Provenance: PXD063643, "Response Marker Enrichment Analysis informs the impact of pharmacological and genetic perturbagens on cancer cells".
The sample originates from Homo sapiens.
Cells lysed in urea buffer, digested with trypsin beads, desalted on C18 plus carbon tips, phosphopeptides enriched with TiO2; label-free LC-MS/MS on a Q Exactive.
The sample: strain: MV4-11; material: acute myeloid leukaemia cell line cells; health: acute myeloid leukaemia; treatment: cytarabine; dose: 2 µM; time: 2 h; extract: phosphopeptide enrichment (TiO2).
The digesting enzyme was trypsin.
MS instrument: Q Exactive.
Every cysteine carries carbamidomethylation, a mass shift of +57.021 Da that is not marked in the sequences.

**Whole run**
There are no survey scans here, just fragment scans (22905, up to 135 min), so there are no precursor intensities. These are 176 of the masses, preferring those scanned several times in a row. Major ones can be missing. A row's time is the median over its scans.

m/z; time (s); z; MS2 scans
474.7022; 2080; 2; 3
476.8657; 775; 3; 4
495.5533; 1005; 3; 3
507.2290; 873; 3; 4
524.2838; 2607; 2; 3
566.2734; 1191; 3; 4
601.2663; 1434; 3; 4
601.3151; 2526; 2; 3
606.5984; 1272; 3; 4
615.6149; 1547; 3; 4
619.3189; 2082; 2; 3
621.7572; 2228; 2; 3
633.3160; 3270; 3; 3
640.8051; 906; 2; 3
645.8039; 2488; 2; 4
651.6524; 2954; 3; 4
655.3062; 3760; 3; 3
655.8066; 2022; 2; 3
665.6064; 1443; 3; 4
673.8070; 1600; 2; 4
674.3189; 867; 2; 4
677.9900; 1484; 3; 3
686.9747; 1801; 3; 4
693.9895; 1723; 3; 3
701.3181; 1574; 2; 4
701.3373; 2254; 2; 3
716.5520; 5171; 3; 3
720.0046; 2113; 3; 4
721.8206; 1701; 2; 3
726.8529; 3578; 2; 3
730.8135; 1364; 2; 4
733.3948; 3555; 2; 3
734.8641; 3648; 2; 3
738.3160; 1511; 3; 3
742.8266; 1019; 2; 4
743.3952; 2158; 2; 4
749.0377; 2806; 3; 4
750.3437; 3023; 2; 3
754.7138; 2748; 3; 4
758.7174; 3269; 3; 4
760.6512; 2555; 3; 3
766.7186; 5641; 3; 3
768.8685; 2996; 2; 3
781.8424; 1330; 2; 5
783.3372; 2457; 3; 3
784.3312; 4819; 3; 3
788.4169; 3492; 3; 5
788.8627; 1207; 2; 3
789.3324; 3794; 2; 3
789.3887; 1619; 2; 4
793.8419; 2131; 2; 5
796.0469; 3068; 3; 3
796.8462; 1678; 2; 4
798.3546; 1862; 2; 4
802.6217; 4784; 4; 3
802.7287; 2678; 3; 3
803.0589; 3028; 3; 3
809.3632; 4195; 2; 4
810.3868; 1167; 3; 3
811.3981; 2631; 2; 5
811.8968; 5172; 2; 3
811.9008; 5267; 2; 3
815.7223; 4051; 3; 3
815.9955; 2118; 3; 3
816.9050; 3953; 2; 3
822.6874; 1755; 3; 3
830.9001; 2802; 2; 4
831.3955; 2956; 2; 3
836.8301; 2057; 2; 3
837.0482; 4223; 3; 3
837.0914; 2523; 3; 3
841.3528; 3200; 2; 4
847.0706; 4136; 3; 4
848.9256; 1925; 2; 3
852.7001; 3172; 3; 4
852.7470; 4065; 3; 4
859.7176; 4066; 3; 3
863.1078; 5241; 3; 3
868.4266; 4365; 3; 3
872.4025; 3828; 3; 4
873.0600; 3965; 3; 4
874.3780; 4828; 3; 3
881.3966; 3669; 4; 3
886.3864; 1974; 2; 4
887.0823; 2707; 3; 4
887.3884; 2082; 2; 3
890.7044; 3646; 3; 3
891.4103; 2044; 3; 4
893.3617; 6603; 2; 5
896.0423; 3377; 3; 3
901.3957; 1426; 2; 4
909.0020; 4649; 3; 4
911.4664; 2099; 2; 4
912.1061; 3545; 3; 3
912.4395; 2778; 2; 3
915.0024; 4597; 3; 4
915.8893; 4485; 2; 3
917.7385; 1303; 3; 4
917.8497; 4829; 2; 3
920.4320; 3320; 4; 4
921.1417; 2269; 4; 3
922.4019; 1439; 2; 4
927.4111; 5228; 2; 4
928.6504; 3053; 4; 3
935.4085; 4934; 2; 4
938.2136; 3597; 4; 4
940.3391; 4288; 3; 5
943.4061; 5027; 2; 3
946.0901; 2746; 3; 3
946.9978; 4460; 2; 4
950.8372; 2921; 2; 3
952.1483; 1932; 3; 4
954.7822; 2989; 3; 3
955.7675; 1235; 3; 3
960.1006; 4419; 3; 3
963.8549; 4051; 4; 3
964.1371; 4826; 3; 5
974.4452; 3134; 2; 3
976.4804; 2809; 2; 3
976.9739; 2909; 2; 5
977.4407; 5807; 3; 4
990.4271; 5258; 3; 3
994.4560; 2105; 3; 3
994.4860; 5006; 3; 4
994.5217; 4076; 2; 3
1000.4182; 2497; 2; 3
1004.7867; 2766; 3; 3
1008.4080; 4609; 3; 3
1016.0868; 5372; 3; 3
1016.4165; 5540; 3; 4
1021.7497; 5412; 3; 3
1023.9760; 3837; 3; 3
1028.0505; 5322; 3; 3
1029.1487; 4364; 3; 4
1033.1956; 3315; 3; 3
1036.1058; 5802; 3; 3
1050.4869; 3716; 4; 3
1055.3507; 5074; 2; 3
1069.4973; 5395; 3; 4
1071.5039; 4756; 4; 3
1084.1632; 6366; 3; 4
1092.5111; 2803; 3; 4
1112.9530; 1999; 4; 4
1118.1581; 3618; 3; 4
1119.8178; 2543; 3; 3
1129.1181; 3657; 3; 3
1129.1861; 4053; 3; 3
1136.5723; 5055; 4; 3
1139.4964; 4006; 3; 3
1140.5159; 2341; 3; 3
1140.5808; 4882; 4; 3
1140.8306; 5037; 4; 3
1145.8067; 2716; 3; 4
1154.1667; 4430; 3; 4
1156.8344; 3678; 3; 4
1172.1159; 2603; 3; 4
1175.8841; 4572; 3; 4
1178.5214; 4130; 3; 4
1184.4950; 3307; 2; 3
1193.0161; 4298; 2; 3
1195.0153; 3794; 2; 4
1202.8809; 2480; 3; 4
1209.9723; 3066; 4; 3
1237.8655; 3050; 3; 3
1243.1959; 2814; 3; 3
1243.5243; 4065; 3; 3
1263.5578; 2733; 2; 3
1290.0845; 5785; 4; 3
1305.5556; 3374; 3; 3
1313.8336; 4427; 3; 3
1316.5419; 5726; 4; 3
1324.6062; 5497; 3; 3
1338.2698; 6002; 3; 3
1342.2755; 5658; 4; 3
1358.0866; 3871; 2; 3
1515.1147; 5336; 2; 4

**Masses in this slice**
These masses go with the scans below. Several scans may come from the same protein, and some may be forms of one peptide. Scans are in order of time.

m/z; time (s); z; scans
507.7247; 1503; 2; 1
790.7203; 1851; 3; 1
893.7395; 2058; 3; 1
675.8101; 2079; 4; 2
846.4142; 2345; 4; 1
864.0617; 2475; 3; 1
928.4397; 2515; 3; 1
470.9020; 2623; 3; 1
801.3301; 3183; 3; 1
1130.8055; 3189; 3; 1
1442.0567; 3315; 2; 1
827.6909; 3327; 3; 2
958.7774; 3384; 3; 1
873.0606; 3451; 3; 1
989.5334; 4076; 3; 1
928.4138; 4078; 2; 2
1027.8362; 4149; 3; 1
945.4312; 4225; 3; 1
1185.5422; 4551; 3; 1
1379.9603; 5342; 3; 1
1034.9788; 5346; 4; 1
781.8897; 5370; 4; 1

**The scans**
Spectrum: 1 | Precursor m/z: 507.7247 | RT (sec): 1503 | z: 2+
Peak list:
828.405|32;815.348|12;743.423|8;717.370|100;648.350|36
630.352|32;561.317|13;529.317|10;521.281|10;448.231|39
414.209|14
Peaks accounted for: 448.23 y3 | 561.32 y4 | 648.35 y5 | 815.35 y6 | 717.37 y6-H3PO4
Top candidate: AQS[Phospho]SLCLR (almost certain)
From: Coiled-coil domain-containing protein 88B (CCDC88B, A6NC98)

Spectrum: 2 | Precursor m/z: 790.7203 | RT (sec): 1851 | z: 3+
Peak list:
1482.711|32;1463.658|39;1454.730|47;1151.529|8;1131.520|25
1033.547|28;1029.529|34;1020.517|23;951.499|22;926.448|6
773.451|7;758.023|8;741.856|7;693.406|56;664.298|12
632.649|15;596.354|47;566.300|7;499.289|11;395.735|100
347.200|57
Peaks accounted for: 596.35 y6 | 693.41 y7 | 395.74 y8^2 | 951.50 y19^2 | 1029.53 y21-H3PO4^2 | 1482.71 b15-H3PO4 | 741.86 b15-H3PO4^2
Top candidate: TLSS[Phospho]PSNRPSGETSVPPPPAVGR (more likely than not) / TLS[Phospho]SPSNRPSGETSVPPPPAVGR (less likely)
From: Ataxin-2-like protein (ATXN2L, Q8WWM7)

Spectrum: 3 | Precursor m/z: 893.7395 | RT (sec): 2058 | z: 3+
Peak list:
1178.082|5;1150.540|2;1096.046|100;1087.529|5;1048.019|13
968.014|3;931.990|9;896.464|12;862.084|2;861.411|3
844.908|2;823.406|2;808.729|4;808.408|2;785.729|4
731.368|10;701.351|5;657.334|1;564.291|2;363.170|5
Peaks accounted for: 564.29 y5 | 701.35 y6 | 657.33 y12^2 | 896.46 y17^2 | 931.99 y18^2 | 1096.05 y21^2 | 1087.53 y21-NH3^2
Top candidate: S[Phospho]ASYPCAAPRPGAPETTALHGGFQR (about even) / SAS[Phospho]YPCAAPRPGAPETTALHGGFQR (less likely) / SASY[Phospho]PCAAPRPGAPETTALHGGFQR (less likely)
From: Autophagy-related protein 9A (ATG9A, Q7Z3C6)

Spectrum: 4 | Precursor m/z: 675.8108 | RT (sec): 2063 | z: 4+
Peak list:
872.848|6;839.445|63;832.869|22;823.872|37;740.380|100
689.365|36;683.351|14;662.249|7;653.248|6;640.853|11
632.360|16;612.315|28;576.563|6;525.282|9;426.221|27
Peaks accounted for: 426.22 y4 | 525.28 y5 | 612.32 y6 | 683.35 y7 | 740.38 y8 | 839.45 y9 | 689.37 y15^2 | 662.25 b10^2 | 653.25 b10-H2O^2 | 832.87 b15-H3PO4^2 | 872.85 b15-H2O^2
Top candidate: S[Phospho]RS[Phospho]PLDKDTYPPSASVVGASVGGHR (less likely) / SRS[Phospho]PLDKDTY[Phospho]PPSASVVGASVGGHR (less likely) / SRS[Phospho]PLDKDT[Phospho]YPPSASVVGASVGGHR (less likely) / S[Phospho]RSPLDKDTY[Phospho]PPSASVVGASVGGHR (less likely)
From: RNA-binding protein 15 (RBM15, Q96T37), if the peptide is right

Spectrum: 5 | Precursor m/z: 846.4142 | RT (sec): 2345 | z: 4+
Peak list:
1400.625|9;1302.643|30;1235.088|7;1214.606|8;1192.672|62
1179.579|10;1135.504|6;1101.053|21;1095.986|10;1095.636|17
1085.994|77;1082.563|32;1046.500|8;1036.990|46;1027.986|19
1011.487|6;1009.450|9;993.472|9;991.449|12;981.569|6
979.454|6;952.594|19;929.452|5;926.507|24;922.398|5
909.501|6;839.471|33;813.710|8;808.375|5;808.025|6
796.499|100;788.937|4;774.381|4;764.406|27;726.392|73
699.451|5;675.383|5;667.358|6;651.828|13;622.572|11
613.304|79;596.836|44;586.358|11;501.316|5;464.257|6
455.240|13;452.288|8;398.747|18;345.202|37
Peaks accounted for: 586.36 y5 | 699.45 y6 | 796.50 y7 | 398.75 y7^2 | 981.57 y9 | 1095.64 y11 | 1192.67 y12 | 596.84 y12^2 | 1027.99 y20^2 | 613.30 b7 | 726.39 b8 | 839.47 b9 | 926.51 b10 | 1011.49 b21^2 | 455.24 b10-NH3^2 | 1082.56 b12-H2O | 1085.99 b22-H2O^2 | 452.29 internal QPLL
Top candidate: RGAAAADLLSSSPESQHGGTQS[Phospho]PGGGQPLLQPTK with an M+2 precursor (about even) / RGAAAADLLSSS[Phospho]PESQHGGTQSPGGGQPLLQPTK with an M+2 precursor (less likely) / RGAAAADLLSS[Phospho]SPESQHGGTQSPGGGQPLLQPTK with an M+2 precursor (less likely)
From: Tyrosine-protein phosphatase non-receptor type 23 (PTPN23, Q9H3S7)

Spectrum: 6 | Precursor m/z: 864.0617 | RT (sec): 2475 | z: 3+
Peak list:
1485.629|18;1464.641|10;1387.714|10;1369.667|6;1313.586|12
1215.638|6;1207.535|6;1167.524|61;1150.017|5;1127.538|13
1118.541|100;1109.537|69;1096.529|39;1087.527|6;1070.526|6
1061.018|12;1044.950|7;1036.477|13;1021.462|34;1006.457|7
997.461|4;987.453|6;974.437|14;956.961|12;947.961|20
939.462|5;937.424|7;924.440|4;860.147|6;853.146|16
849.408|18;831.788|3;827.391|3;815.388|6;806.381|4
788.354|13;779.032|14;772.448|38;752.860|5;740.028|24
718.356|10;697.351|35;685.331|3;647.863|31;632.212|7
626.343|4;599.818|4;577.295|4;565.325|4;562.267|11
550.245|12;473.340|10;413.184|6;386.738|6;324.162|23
Peaks accounted for: 473.34 y4 | 772.45 y7 | 386.74 y7^2 | 939.46 y8 | 1127.54 y10 | 1313.59 y12 | 1485.63 y14 | 1167.52 y21^2 | 806.38 b7 | 1109.54 y10-H2O | 1215.64 y12-H3PO4 | 956.96 y18-H3PO4^2 | 997.46 y18-NH3^2 | 1118.54 y21-H3PO4^2 | 562.27 b5-H2O | 788.35 b7-H2O | 974.44 b8-H2O | 1087.53 b9-H2O | 550.25 internal PPEPE | 626.34 internal PSDKVV
Top candidate: QQPPEPEWIGDGESTS[Phospho]PSDKVVK (highly likely)
From: ATP-binding cassette sub-family F member 1 (ABCF1, Q8NE71)

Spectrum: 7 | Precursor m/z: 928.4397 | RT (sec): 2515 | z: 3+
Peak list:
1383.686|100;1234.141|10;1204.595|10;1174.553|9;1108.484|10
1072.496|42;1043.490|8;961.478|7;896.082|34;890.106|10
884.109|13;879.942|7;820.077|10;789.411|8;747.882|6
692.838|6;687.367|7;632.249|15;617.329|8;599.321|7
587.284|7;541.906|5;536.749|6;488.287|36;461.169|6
Peaks accounted for: 488.29 y4 | 617.33 y5 | 1072.50 y9 | 536.75 y9^2 | 587.28 y10^2 | 1383.69 y12 | 599.32 y5-H2O | 747.88 y13-NH3^2 | 1174.55 b11-H3PO4
Top candidate: S[Phospho]PTSPSHLTHFKPLTPDQDEPPFK (about even) / SPTS[Phospho]PSHLTHFKPLTPDQDEPPFK (less likely) / SPTSPS[Phospho]HLTHFKPLTPDQDEPPFK (less likely) / SPT[Phospho]SPSHLTHFKPLTPDQDEPPFK (less likely)
From: 1-phosphatidylinositol 3-phosphate 5-kinase (PIKFYVE, Q9Y2I7)

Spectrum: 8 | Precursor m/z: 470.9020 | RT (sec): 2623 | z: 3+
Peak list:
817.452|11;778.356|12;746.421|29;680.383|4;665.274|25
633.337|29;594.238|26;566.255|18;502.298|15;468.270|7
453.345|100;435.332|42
Peaks accounted for: 502.30 y4 | 633.34 y5 | 746.42 y6 | 817.45 y7 | 594.24 b5 | 665.27 b6 | 778.36 b7 | 680.38 b7-H3PO4
Top candidate: RGS[Phospho]NVALMLDVR (highly likely)
From: Tyrosine-protein phosphatase non-receptor type 7 (PTPN7, P35236)

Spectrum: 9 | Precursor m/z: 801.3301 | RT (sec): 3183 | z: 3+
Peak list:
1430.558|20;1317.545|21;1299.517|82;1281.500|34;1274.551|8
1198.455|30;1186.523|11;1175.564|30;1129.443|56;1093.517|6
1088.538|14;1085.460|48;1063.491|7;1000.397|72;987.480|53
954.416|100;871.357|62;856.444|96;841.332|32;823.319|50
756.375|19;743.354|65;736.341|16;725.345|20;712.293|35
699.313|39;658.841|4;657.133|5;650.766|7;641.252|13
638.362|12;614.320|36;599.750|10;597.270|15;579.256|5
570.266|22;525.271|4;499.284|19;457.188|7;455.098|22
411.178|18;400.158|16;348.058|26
Peaks accounted for: 597.27 y5 | 712.29 y6 | 841.33 y7 | 954.42 y8 | 1085.46 y9 | 1186.52 y10 | 400.16 b3 | 457.19 b4 | 570.27 b5 | 699.31 b6 | 871.36 b8 | 1000.40 b9 | 1129.44 b10 | 1317.55 b12 | 499.28 y5-H3PO4 | 579.26 y5-H2O | 614.32 y6-H3PO4 | 743.35 y7-H3PO4 | 823.32 y7-H2O | 856.44 y8-H3PO4 | 987.48 y9-H3PO4 | 1088.54 y10-H3PO4 | 1175.56 y11-H3PO4 | 1198.46 b11-H2O | 1299.52 b12-H2O | 1430.56 b13-H2O
Top candidate: DHFGLEGDEESTMLEDSVS[Phospho]PK (highly likely)
From: Talin-1 (TLN1, Q9Y490)

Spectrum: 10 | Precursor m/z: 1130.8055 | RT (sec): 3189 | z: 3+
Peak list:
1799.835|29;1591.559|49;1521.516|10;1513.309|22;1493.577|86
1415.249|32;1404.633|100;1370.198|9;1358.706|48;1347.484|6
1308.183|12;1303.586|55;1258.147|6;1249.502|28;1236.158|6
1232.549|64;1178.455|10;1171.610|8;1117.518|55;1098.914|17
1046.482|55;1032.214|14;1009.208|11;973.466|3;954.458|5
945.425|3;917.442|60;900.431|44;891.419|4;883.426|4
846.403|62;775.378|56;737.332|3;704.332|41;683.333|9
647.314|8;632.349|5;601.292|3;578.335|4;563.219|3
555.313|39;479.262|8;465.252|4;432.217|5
Peaks accounted for: 432.22 y4 | 647.31 y6 | 704.33 y7 | 775.38 y8 | 846.40 y9 | 917.44 y10 | 1046.48 y11 | 1117.52 y12 | 1232.55 y13 | 1303.59 y14 | 1404.63 y15 | 1799.84 y20 | 900.43 y20^2 | 1591.56 b13 | 891.42 y20-H2O^2 | 1493.58 b13-H3PO4
Top candidate: DEPS[Phospho]QACAEHEWAPGGALTADAEAAAGSQAEGR (highly likely)
From: Potassium voltage-gated channel subfamily E regulatory beta subunit 5 (KCNE5, Q9UJ90)

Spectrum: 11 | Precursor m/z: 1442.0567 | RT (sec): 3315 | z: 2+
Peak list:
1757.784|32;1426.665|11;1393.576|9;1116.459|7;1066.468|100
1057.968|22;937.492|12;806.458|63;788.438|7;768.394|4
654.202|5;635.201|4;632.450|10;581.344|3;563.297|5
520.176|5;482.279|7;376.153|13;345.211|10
Peaks accounted for: 345.21 y3 | 482.28 y4 | 581.34 y5 | 806.46 y7 | 937.49 y8 | 788.44 y7-H2O | 1066.47 y18-H3PO4^2 | 520.18 b5-H2O | 635.20 b6-H2O | 376.15 internal YDP | 563.30 internal PQVHT
Top candidate: DGDSYDPYDFS[Phospho]DTEEEMPQVHTPK with an M+1 precursor (about even) / DGDSYDPYDFSDT[Phospho]EEEMPQVHTPK with an M+1 precursor (less likely) / DGDS[Phospho]YDPYDFSDTEEEMPQVHTPK with an M+1 precursor (less likely)
From: DNA replication licensing factor MCM3 (MCM3, P25205)

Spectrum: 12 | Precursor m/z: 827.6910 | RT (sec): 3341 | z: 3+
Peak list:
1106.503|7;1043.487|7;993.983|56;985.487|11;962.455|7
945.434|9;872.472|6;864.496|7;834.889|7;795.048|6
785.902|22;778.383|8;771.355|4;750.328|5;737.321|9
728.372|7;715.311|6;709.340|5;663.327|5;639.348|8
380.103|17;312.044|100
Peaks accounted for: 737.32 y7 | 962.46 y9 | 1106.50 y11 | 834.89 y15^2 | 639.35 y7-H3PO4 | 864.50 y9-H3PO4 | 945.43 y9-NH3 | 785.90 y15-H3PO4^2 | 993.98 y19-H3PO4^2 | 715.31 b8-H3PO4 | 750.33 internal PDGFFW
Top candidate: AASS[Phospho]PDGFFWTQGSPKPGTAS[Phospho]PK (about even) / AAS[Phospho]SPDGFFWTQGSPKPGTAS[Phospho]PK (less likely) / AASS[Phospho]PDGFFWTQGSPKPGT[Phospho]ASPK (less likely)
From: Inactive tyrosine-protein kinase PRAG1 (PRAG1, Q86YV5), if the peptide is right

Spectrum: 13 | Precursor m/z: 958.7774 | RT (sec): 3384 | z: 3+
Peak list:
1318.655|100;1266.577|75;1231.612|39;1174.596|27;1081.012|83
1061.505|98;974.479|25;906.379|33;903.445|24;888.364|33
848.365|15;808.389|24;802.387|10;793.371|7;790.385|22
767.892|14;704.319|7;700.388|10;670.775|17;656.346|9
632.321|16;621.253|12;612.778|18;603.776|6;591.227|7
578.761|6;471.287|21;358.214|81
Peaks accounted for: 358.21 y3 | 471.29 y4 | 802.39 y7 | 903.45 y8 | 974.48 y9 | 1061.51 y10 | 1174.60 y11 | 1231.61 y12 | 1318.66 y13 | 656.35 b6 | 906.38 b8-H3PO4 | 670.78 b12-H2O^2
Top candidate: EVSSRPS[Phospho]T[Phospho]PGLSVVSGISATSEDIPNK (less likely) / EVSS[Phospho]RPST[Phospho]PGLSVVSGISATSEDIPNK (less likely) / EVS[Phospho]SRPST[Phospho]PGLSVVSGISATSEDIPNK (less likely) / EVSSRPST[Phospho]PGLS[Phospho]VVSGISATSEDIPNK (less likely)
From: GTPase-activating protein and VPS9 domain-containing protein 1 (GAPVD1, Q14C86), if the peptide is right

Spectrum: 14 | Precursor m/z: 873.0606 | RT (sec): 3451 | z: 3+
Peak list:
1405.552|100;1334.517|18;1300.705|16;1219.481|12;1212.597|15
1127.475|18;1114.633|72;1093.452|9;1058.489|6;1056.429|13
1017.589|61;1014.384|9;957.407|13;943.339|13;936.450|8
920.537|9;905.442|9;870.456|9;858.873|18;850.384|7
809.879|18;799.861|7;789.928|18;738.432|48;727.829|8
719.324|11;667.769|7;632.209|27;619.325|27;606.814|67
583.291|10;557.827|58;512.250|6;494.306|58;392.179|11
Peaks accounted for: 494.31 y4 | 738.43 y6 | 905.44 y7 | 1212.60 y10 | 606.81 y10^2 | 392.18 b3 | 957.41 b8 | 1219.48 b10 | 1334.52 b11 | 667.77 b11^2 | 1405.55 b12 | 920.54 y8-H3PO4 | 1017.59 y9-H3PO4 | 1114.63 y10-H3PO4 | 557.83 y10-H3PO4^2 | 1300.71 y12-H3PO4
Top candidate: YDLANQDHMMDAPPLS[Phospho]PFPHIK (highly likely)
From: Retinoblastoma-like protein 1 (RBL1, P28749)

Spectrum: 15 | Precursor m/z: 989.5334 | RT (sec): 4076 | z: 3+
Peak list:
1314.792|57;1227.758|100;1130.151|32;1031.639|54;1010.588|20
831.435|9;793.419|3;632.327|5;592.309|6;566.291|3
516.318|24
Peaks accounted for: 1031.64 y9 | 516.32 y9^2 | 1227.76 y11 | 1314.79 y12 | 1010.59 y21^2 | 1130.15 y24^2
Top candidate: TS[Phospho]PLQTPAAPGAAAGPALSPVPPVVHLTLR (less likely) / TSPLQT[Phospho]PAAPGAAAGPALSPVPPVVHLTLR (less likely)
From: Apoptosis regulator Bcl-2 (BCL2, P10415), if the peptide is right

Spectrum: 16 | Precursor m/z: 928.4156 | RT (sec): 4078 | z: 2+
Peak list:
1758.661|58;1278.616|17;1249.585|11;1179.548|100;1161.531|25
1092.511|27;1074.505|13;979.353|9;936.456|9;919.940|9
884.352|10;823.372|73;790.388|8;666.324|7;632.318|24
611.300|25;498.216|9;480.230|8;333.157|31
Peaks accounted for: 498.22 y3 | 611.30 y4 | 823.37 y6 | 936.46 y7 | 333.16 b3 | 480.23 b4 | 666.32 b6 | 1092.51 y9-H3PO4 | 1179.55 y10-H3PO4 | 1278.62 y11-H3PO4
Top candidate: GFQFVSS[Phospho]SLPDICYR (about even) / GFQFVSSS[Phospho]LPDICYR (about even)
From: CCHC-type zinc finger nucleic acid binding protein (CNBP, P62633)

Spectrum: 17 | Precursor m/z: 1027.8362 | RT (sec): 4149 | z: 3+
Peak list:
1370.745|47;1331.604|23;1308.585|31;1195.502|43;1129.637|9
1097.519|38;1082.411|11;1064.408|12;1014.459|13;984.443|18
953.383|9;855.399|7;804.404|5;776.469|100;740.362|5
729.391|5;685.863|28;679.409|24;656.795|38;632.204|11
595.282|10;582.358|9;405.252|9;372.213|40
Peaks accounted for: 582.36 y5 | 679.41 y6 | 776.47 y7 | 1129.64 y10 | 1370.75 y13 | 685.86 y13^2 | 405.25 internal PPPL | 595.28 internal PSGPQQ
Top candidate: LFAPVPFPSGSTEDVS[Phospho]PSGPQQPPPLPQK (less likely) / LFAPVPFPS[Phospho]GSTEDVSPSGPQQPPPLPQK (less likely) / LFAPVPFPSGS[Phospho]TEDVSPSGPQQPPPLPQK (less likely) / LFAPVPFPSGST[Phospho]EDVSPSGPQQPPPLPQK (less likely)
From: Inactive tyrosine-protein kinase PRAG1 (PRAG1, Q86YV5), if the peptide is right

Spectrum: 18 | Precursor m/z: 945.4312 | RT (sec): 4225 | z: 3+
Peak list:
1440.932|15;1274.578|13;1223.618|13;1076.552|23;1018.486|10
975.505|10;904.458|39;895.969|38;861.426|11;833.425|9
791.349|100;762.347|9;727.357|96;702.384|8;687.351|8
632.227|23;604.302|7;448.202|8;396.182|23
Peaks accounted for: 791.35 y7 | 396.18 y7^2 | 1018.49 y9 | 448.20 b3 | 762.35 b6 | 861.43 b7 | 687.35 b12^2 | 727.36 y7-CH4SO
Top candidate: YHFSNLVSPTNLS[Phospho]QFNLPGPSM[Oxidation]MR with an M+1 precursor (less likely) / YHFSNLVSPTNLS[Phospho]QFNLPGPSMM[Oxidation]R with an M+1 precursor (less likely) / YHFSNLVS[Phospho]PTNLSQFNLPGPSM[Oxidation]MR with an M+1 precursor (less likely)
From: Neuron navigator 3 (NAV3, Q8IVL0)

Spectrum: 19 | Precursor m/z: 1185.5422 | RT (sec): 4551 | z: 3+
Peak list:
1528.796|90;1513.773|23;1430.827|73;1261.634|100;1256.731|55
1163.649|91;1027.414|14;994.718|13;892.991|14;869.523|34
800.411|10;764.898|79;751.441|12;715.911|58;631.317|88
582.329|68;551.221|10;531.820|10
Peaks accounted for: 869.52 y7 | 1261.63 y10 | 631.32 y10^2 | 1528.80 y13 | 764.90 y13^2 | 800.41 y14^2 | 1163.65 y10-H3PO4 | 582.33 y10-H3PO4^2 | 1430.83 y13-H3PO4 | 715.91 y13-H3PO4^2 | 751.44 y14-H3PO4^2
Top candidate: SGEVDATS[Phospho]DQEESVAWALAPAVPQS[Phospho]PLKNELR (less likely) / SGEVDATSDQEES[Phospho]VAWALAPAVPQS[Phospho]PLKNELR (less likely) / S[Phospho]GEVDATSDQEESVAWALAPAVPQS[Phospho]PLKNELR (less likely) / SGEVDAT[Phospho]SDQEESVAWALAPAVPQS[Phospho]PLKNELR (less likely)
From: Holliday junction recognition protein (HJURP, Q8NCD3), if the peptide is right

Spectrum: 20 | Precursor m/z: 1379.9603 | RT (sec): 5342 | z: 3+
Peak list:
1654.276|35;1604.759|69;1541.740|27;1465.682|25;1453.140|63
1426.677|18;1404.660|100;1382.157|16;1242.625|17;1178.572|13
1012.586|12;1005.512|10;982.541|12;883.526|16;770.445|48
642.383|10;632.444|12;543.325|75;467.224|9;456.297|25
Peaks accounted for: 456.30 y4 | 543.33 y5 | 642.38 y6 | 770.45 y8 | 883.53 y9 | 1012.59 y10 | 1242.63 y12 | 1426.68 y14-H2O | 1404.66 y26-H3PO4^2 | 1604.76 y30-H3PO4^2 | 1654.28 y31-H3PO4^2
Top candidate: AGSSSLTQVTDLAPS[Phospho]LHDLDN[Deamidated]IFDNSDDDELGAVSPALR with an M+1 precursor (less likely) / AGSSSLTQVTDLAPS[Phospho]LHDLDNIFDN[Deamidated]SDDDELGAVSPALR with an M+1 precursor (less likely) / AGSSSLTQVTDLAPSLHDLDNIFDNS[Phospho]DDDELGAVSPALR with an M+2 precursor (less likely) / AGSSSLTQVTDLAPS[Phospho]LHDLDNIFDNSDDDELGAVSPALR with an M+2 precursor (less likely)
From: Mediator of RNA polymerase II transcription subunit 13-like (MED13L, Q71F56)

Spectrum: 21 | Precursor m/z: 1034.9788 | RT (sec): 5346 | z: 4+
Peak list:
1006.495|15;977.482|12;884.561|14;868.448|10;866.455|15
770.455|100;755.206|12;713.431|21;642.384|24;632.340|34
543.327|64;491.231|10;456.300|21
Peaks accounted for: 456.30 y4 | 543.33 y5 | 642.38 y6 | 713.43 y7 | 770.46 y8
Top candidate: AGSSSLTQVTDLAPSLHDLDNIFDNS[Phospho]DDDELGAVSPALR with an M+1 precursor (less likely) / AGSSS[Phospho]LTQVTDLAPSLHDLDNIFDNSDDDELGAVSPALR with an M+1 precursor (less likely) / AGSS[Phospho]SLTQVTDLAPSLHDLDNIFDNSDDDELGAVSPALR with an M+1 precursor (less likely) / AGSSSLTQVTDLAPS[Phospho]LHDLDNIFDNSDDDELGAVSPALR with an M+1 precursor (less likely)
From: Mediator of RNA polymerase II transcription subunit 13-like (MED13L, Q71F56), if the peptide is right

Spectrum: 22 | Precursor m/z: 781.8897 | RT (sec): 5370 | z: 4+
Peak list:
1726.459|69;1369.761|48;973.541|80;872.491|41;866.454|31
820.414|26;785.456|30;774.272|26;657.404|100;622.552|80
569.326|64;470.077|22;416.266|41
Peaks accounted for: 416.27 y3 | 657.40 y5 | 785.46 y6 | 872.49 y7 | 973.54 y8 | 569.33 b6 | 1369.76 b13
Top candidate: LGVADIIDCVVLTSS[Phospho]PEATETSQQLQLR with an M+1 precursor (about even) / LGVADIIDCVVLTSSPEAT[Phospho]ETSQQLQLR with an M+1 precursor (less likely) / LGVADIIDCVVLTS[Phospho]SPEATETSQQLQLR with an M+1 precursor (less likely) / LGVADIIDCVVLT[Phospho]SSPEATETSQQLQLR with an M+1 precursor (less likely)
From: NFATC2-interacting protein (NFATC2IP, Q8NCF5)

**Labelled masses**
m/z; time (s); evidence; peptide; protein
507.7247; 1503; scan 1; AQS[Phospho]SLCLR; CCDC88B
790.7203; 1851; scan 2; TLSS[Phospho]PSNRPSGETSVPPPPAVGR (site uncertain); ATXN2L
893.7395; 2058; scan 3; S[Phospho]ASYPCAAPRPGAPETTALHGGFQR (site uncertain); ATG9A
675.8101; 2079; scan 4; S[Phospho]RS[Phospho]PLDKDTYPPSASVVGASVGGHR (only a guess); RBM15, if the peptide is right
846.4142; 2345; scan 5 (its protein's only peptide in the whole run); RGAAAADLLSSSPESQHGGTQS[Phospho]PGGGQPLLQPTK with an M+2 precursor (site uncertain); PTPN23 (rests on one peptide)
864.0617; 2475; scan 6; QQPPEPEWIGDGESTS[Phospho]PSDKVVK; ABCF1
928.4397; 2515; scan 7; S[Phospho]PTSPSHLTHFKPLTPDQDEPPFK (site uncertain); PIKFYVE
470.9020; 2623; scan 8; RGS[Phospho]NVALMLDVR; PTPN7
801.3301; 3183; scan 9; DHFGLEGDEESTMLEDSVS[Phospho]PK; TLN1
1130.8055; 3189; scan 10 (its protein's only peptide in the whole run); DEPS[Phospho]QACAEHEWAPGGALTADAEAAAGSQAEGR; KCNE5 (rests on one peptide)
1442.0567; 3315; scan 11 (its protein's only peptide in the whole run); DGDSYDPYDFS[Phospho]DTEEEMPQVHTPK with an M+1 precursor (site uncertain); MCM3 (rests on one peptide)
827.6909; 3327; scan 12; AASS[Phospho]PDGFFWTQGSPKPGTAS[Phospho]PK (only a guess); PRAG1, if the peptide is right
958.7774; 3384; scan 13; EVSSRPS[Phospho]T[Phospho]PGLSVVSGISATSEDIPNK (only a guess); GAPVD1, if the peptide is right
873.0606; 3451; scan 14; YDLANQDHMMDAPPLS[Phospho]PFPHIK; RBL1
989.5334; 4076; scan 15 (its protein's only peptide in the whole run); TS[Phospho]PLQTPAAPGAAAGPALSPVPPVVHLTLR (only a guess); BCL2, if the peptide is right (rests on one peptide)
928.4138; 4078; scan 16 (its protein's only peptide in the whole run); GFQFVSS[Phospho]SLPDICYR (site uncertain); CNBP (rests on one peptide)
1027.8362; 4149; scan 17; LFAPVPFPSGSTEDVS[Phospho]PSGPQQPPPLPQK (only a guess); PRAG1, if the peptide is right
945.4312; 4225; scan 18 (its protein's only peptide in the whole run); YHFSNLVSPTNLS[Phospho]QFNLPGPSM[Oxidation]MR with an M+1 precursor (site uncertain); NAV3 (rests on one peptide)
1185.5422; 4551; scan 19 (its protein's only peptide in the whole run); SGEVDATS[Phospho]DQEESVAWALAPAVPQS[Phospho]PLKNELR (only a guess); HJURP, if the peptide is right (rests on one peptide)
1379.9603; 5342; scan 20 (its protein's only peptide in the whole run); AGSSSLTQVTDLAPS[Phospho]LHDLDN[Deamidated]IFDNSDDDELGAVSPALR with an M+1 precursor (modification uncertain); MED13L (rests on one peptide)
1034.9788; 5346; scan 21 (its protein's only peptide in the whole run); AGSSSLTQVTDLAPSLHDLDNIFDNS[Phospho]DDDELGAVSPALR with an M+1 precursor (only a guess); MED13L, if the peptide is right (rests on one peptide)
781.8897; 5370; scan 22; LGVADIIDCVVLTSS[Phospho]PEATETSQQLQLR with an M+1 precursor (site uncertain); NFATC2IP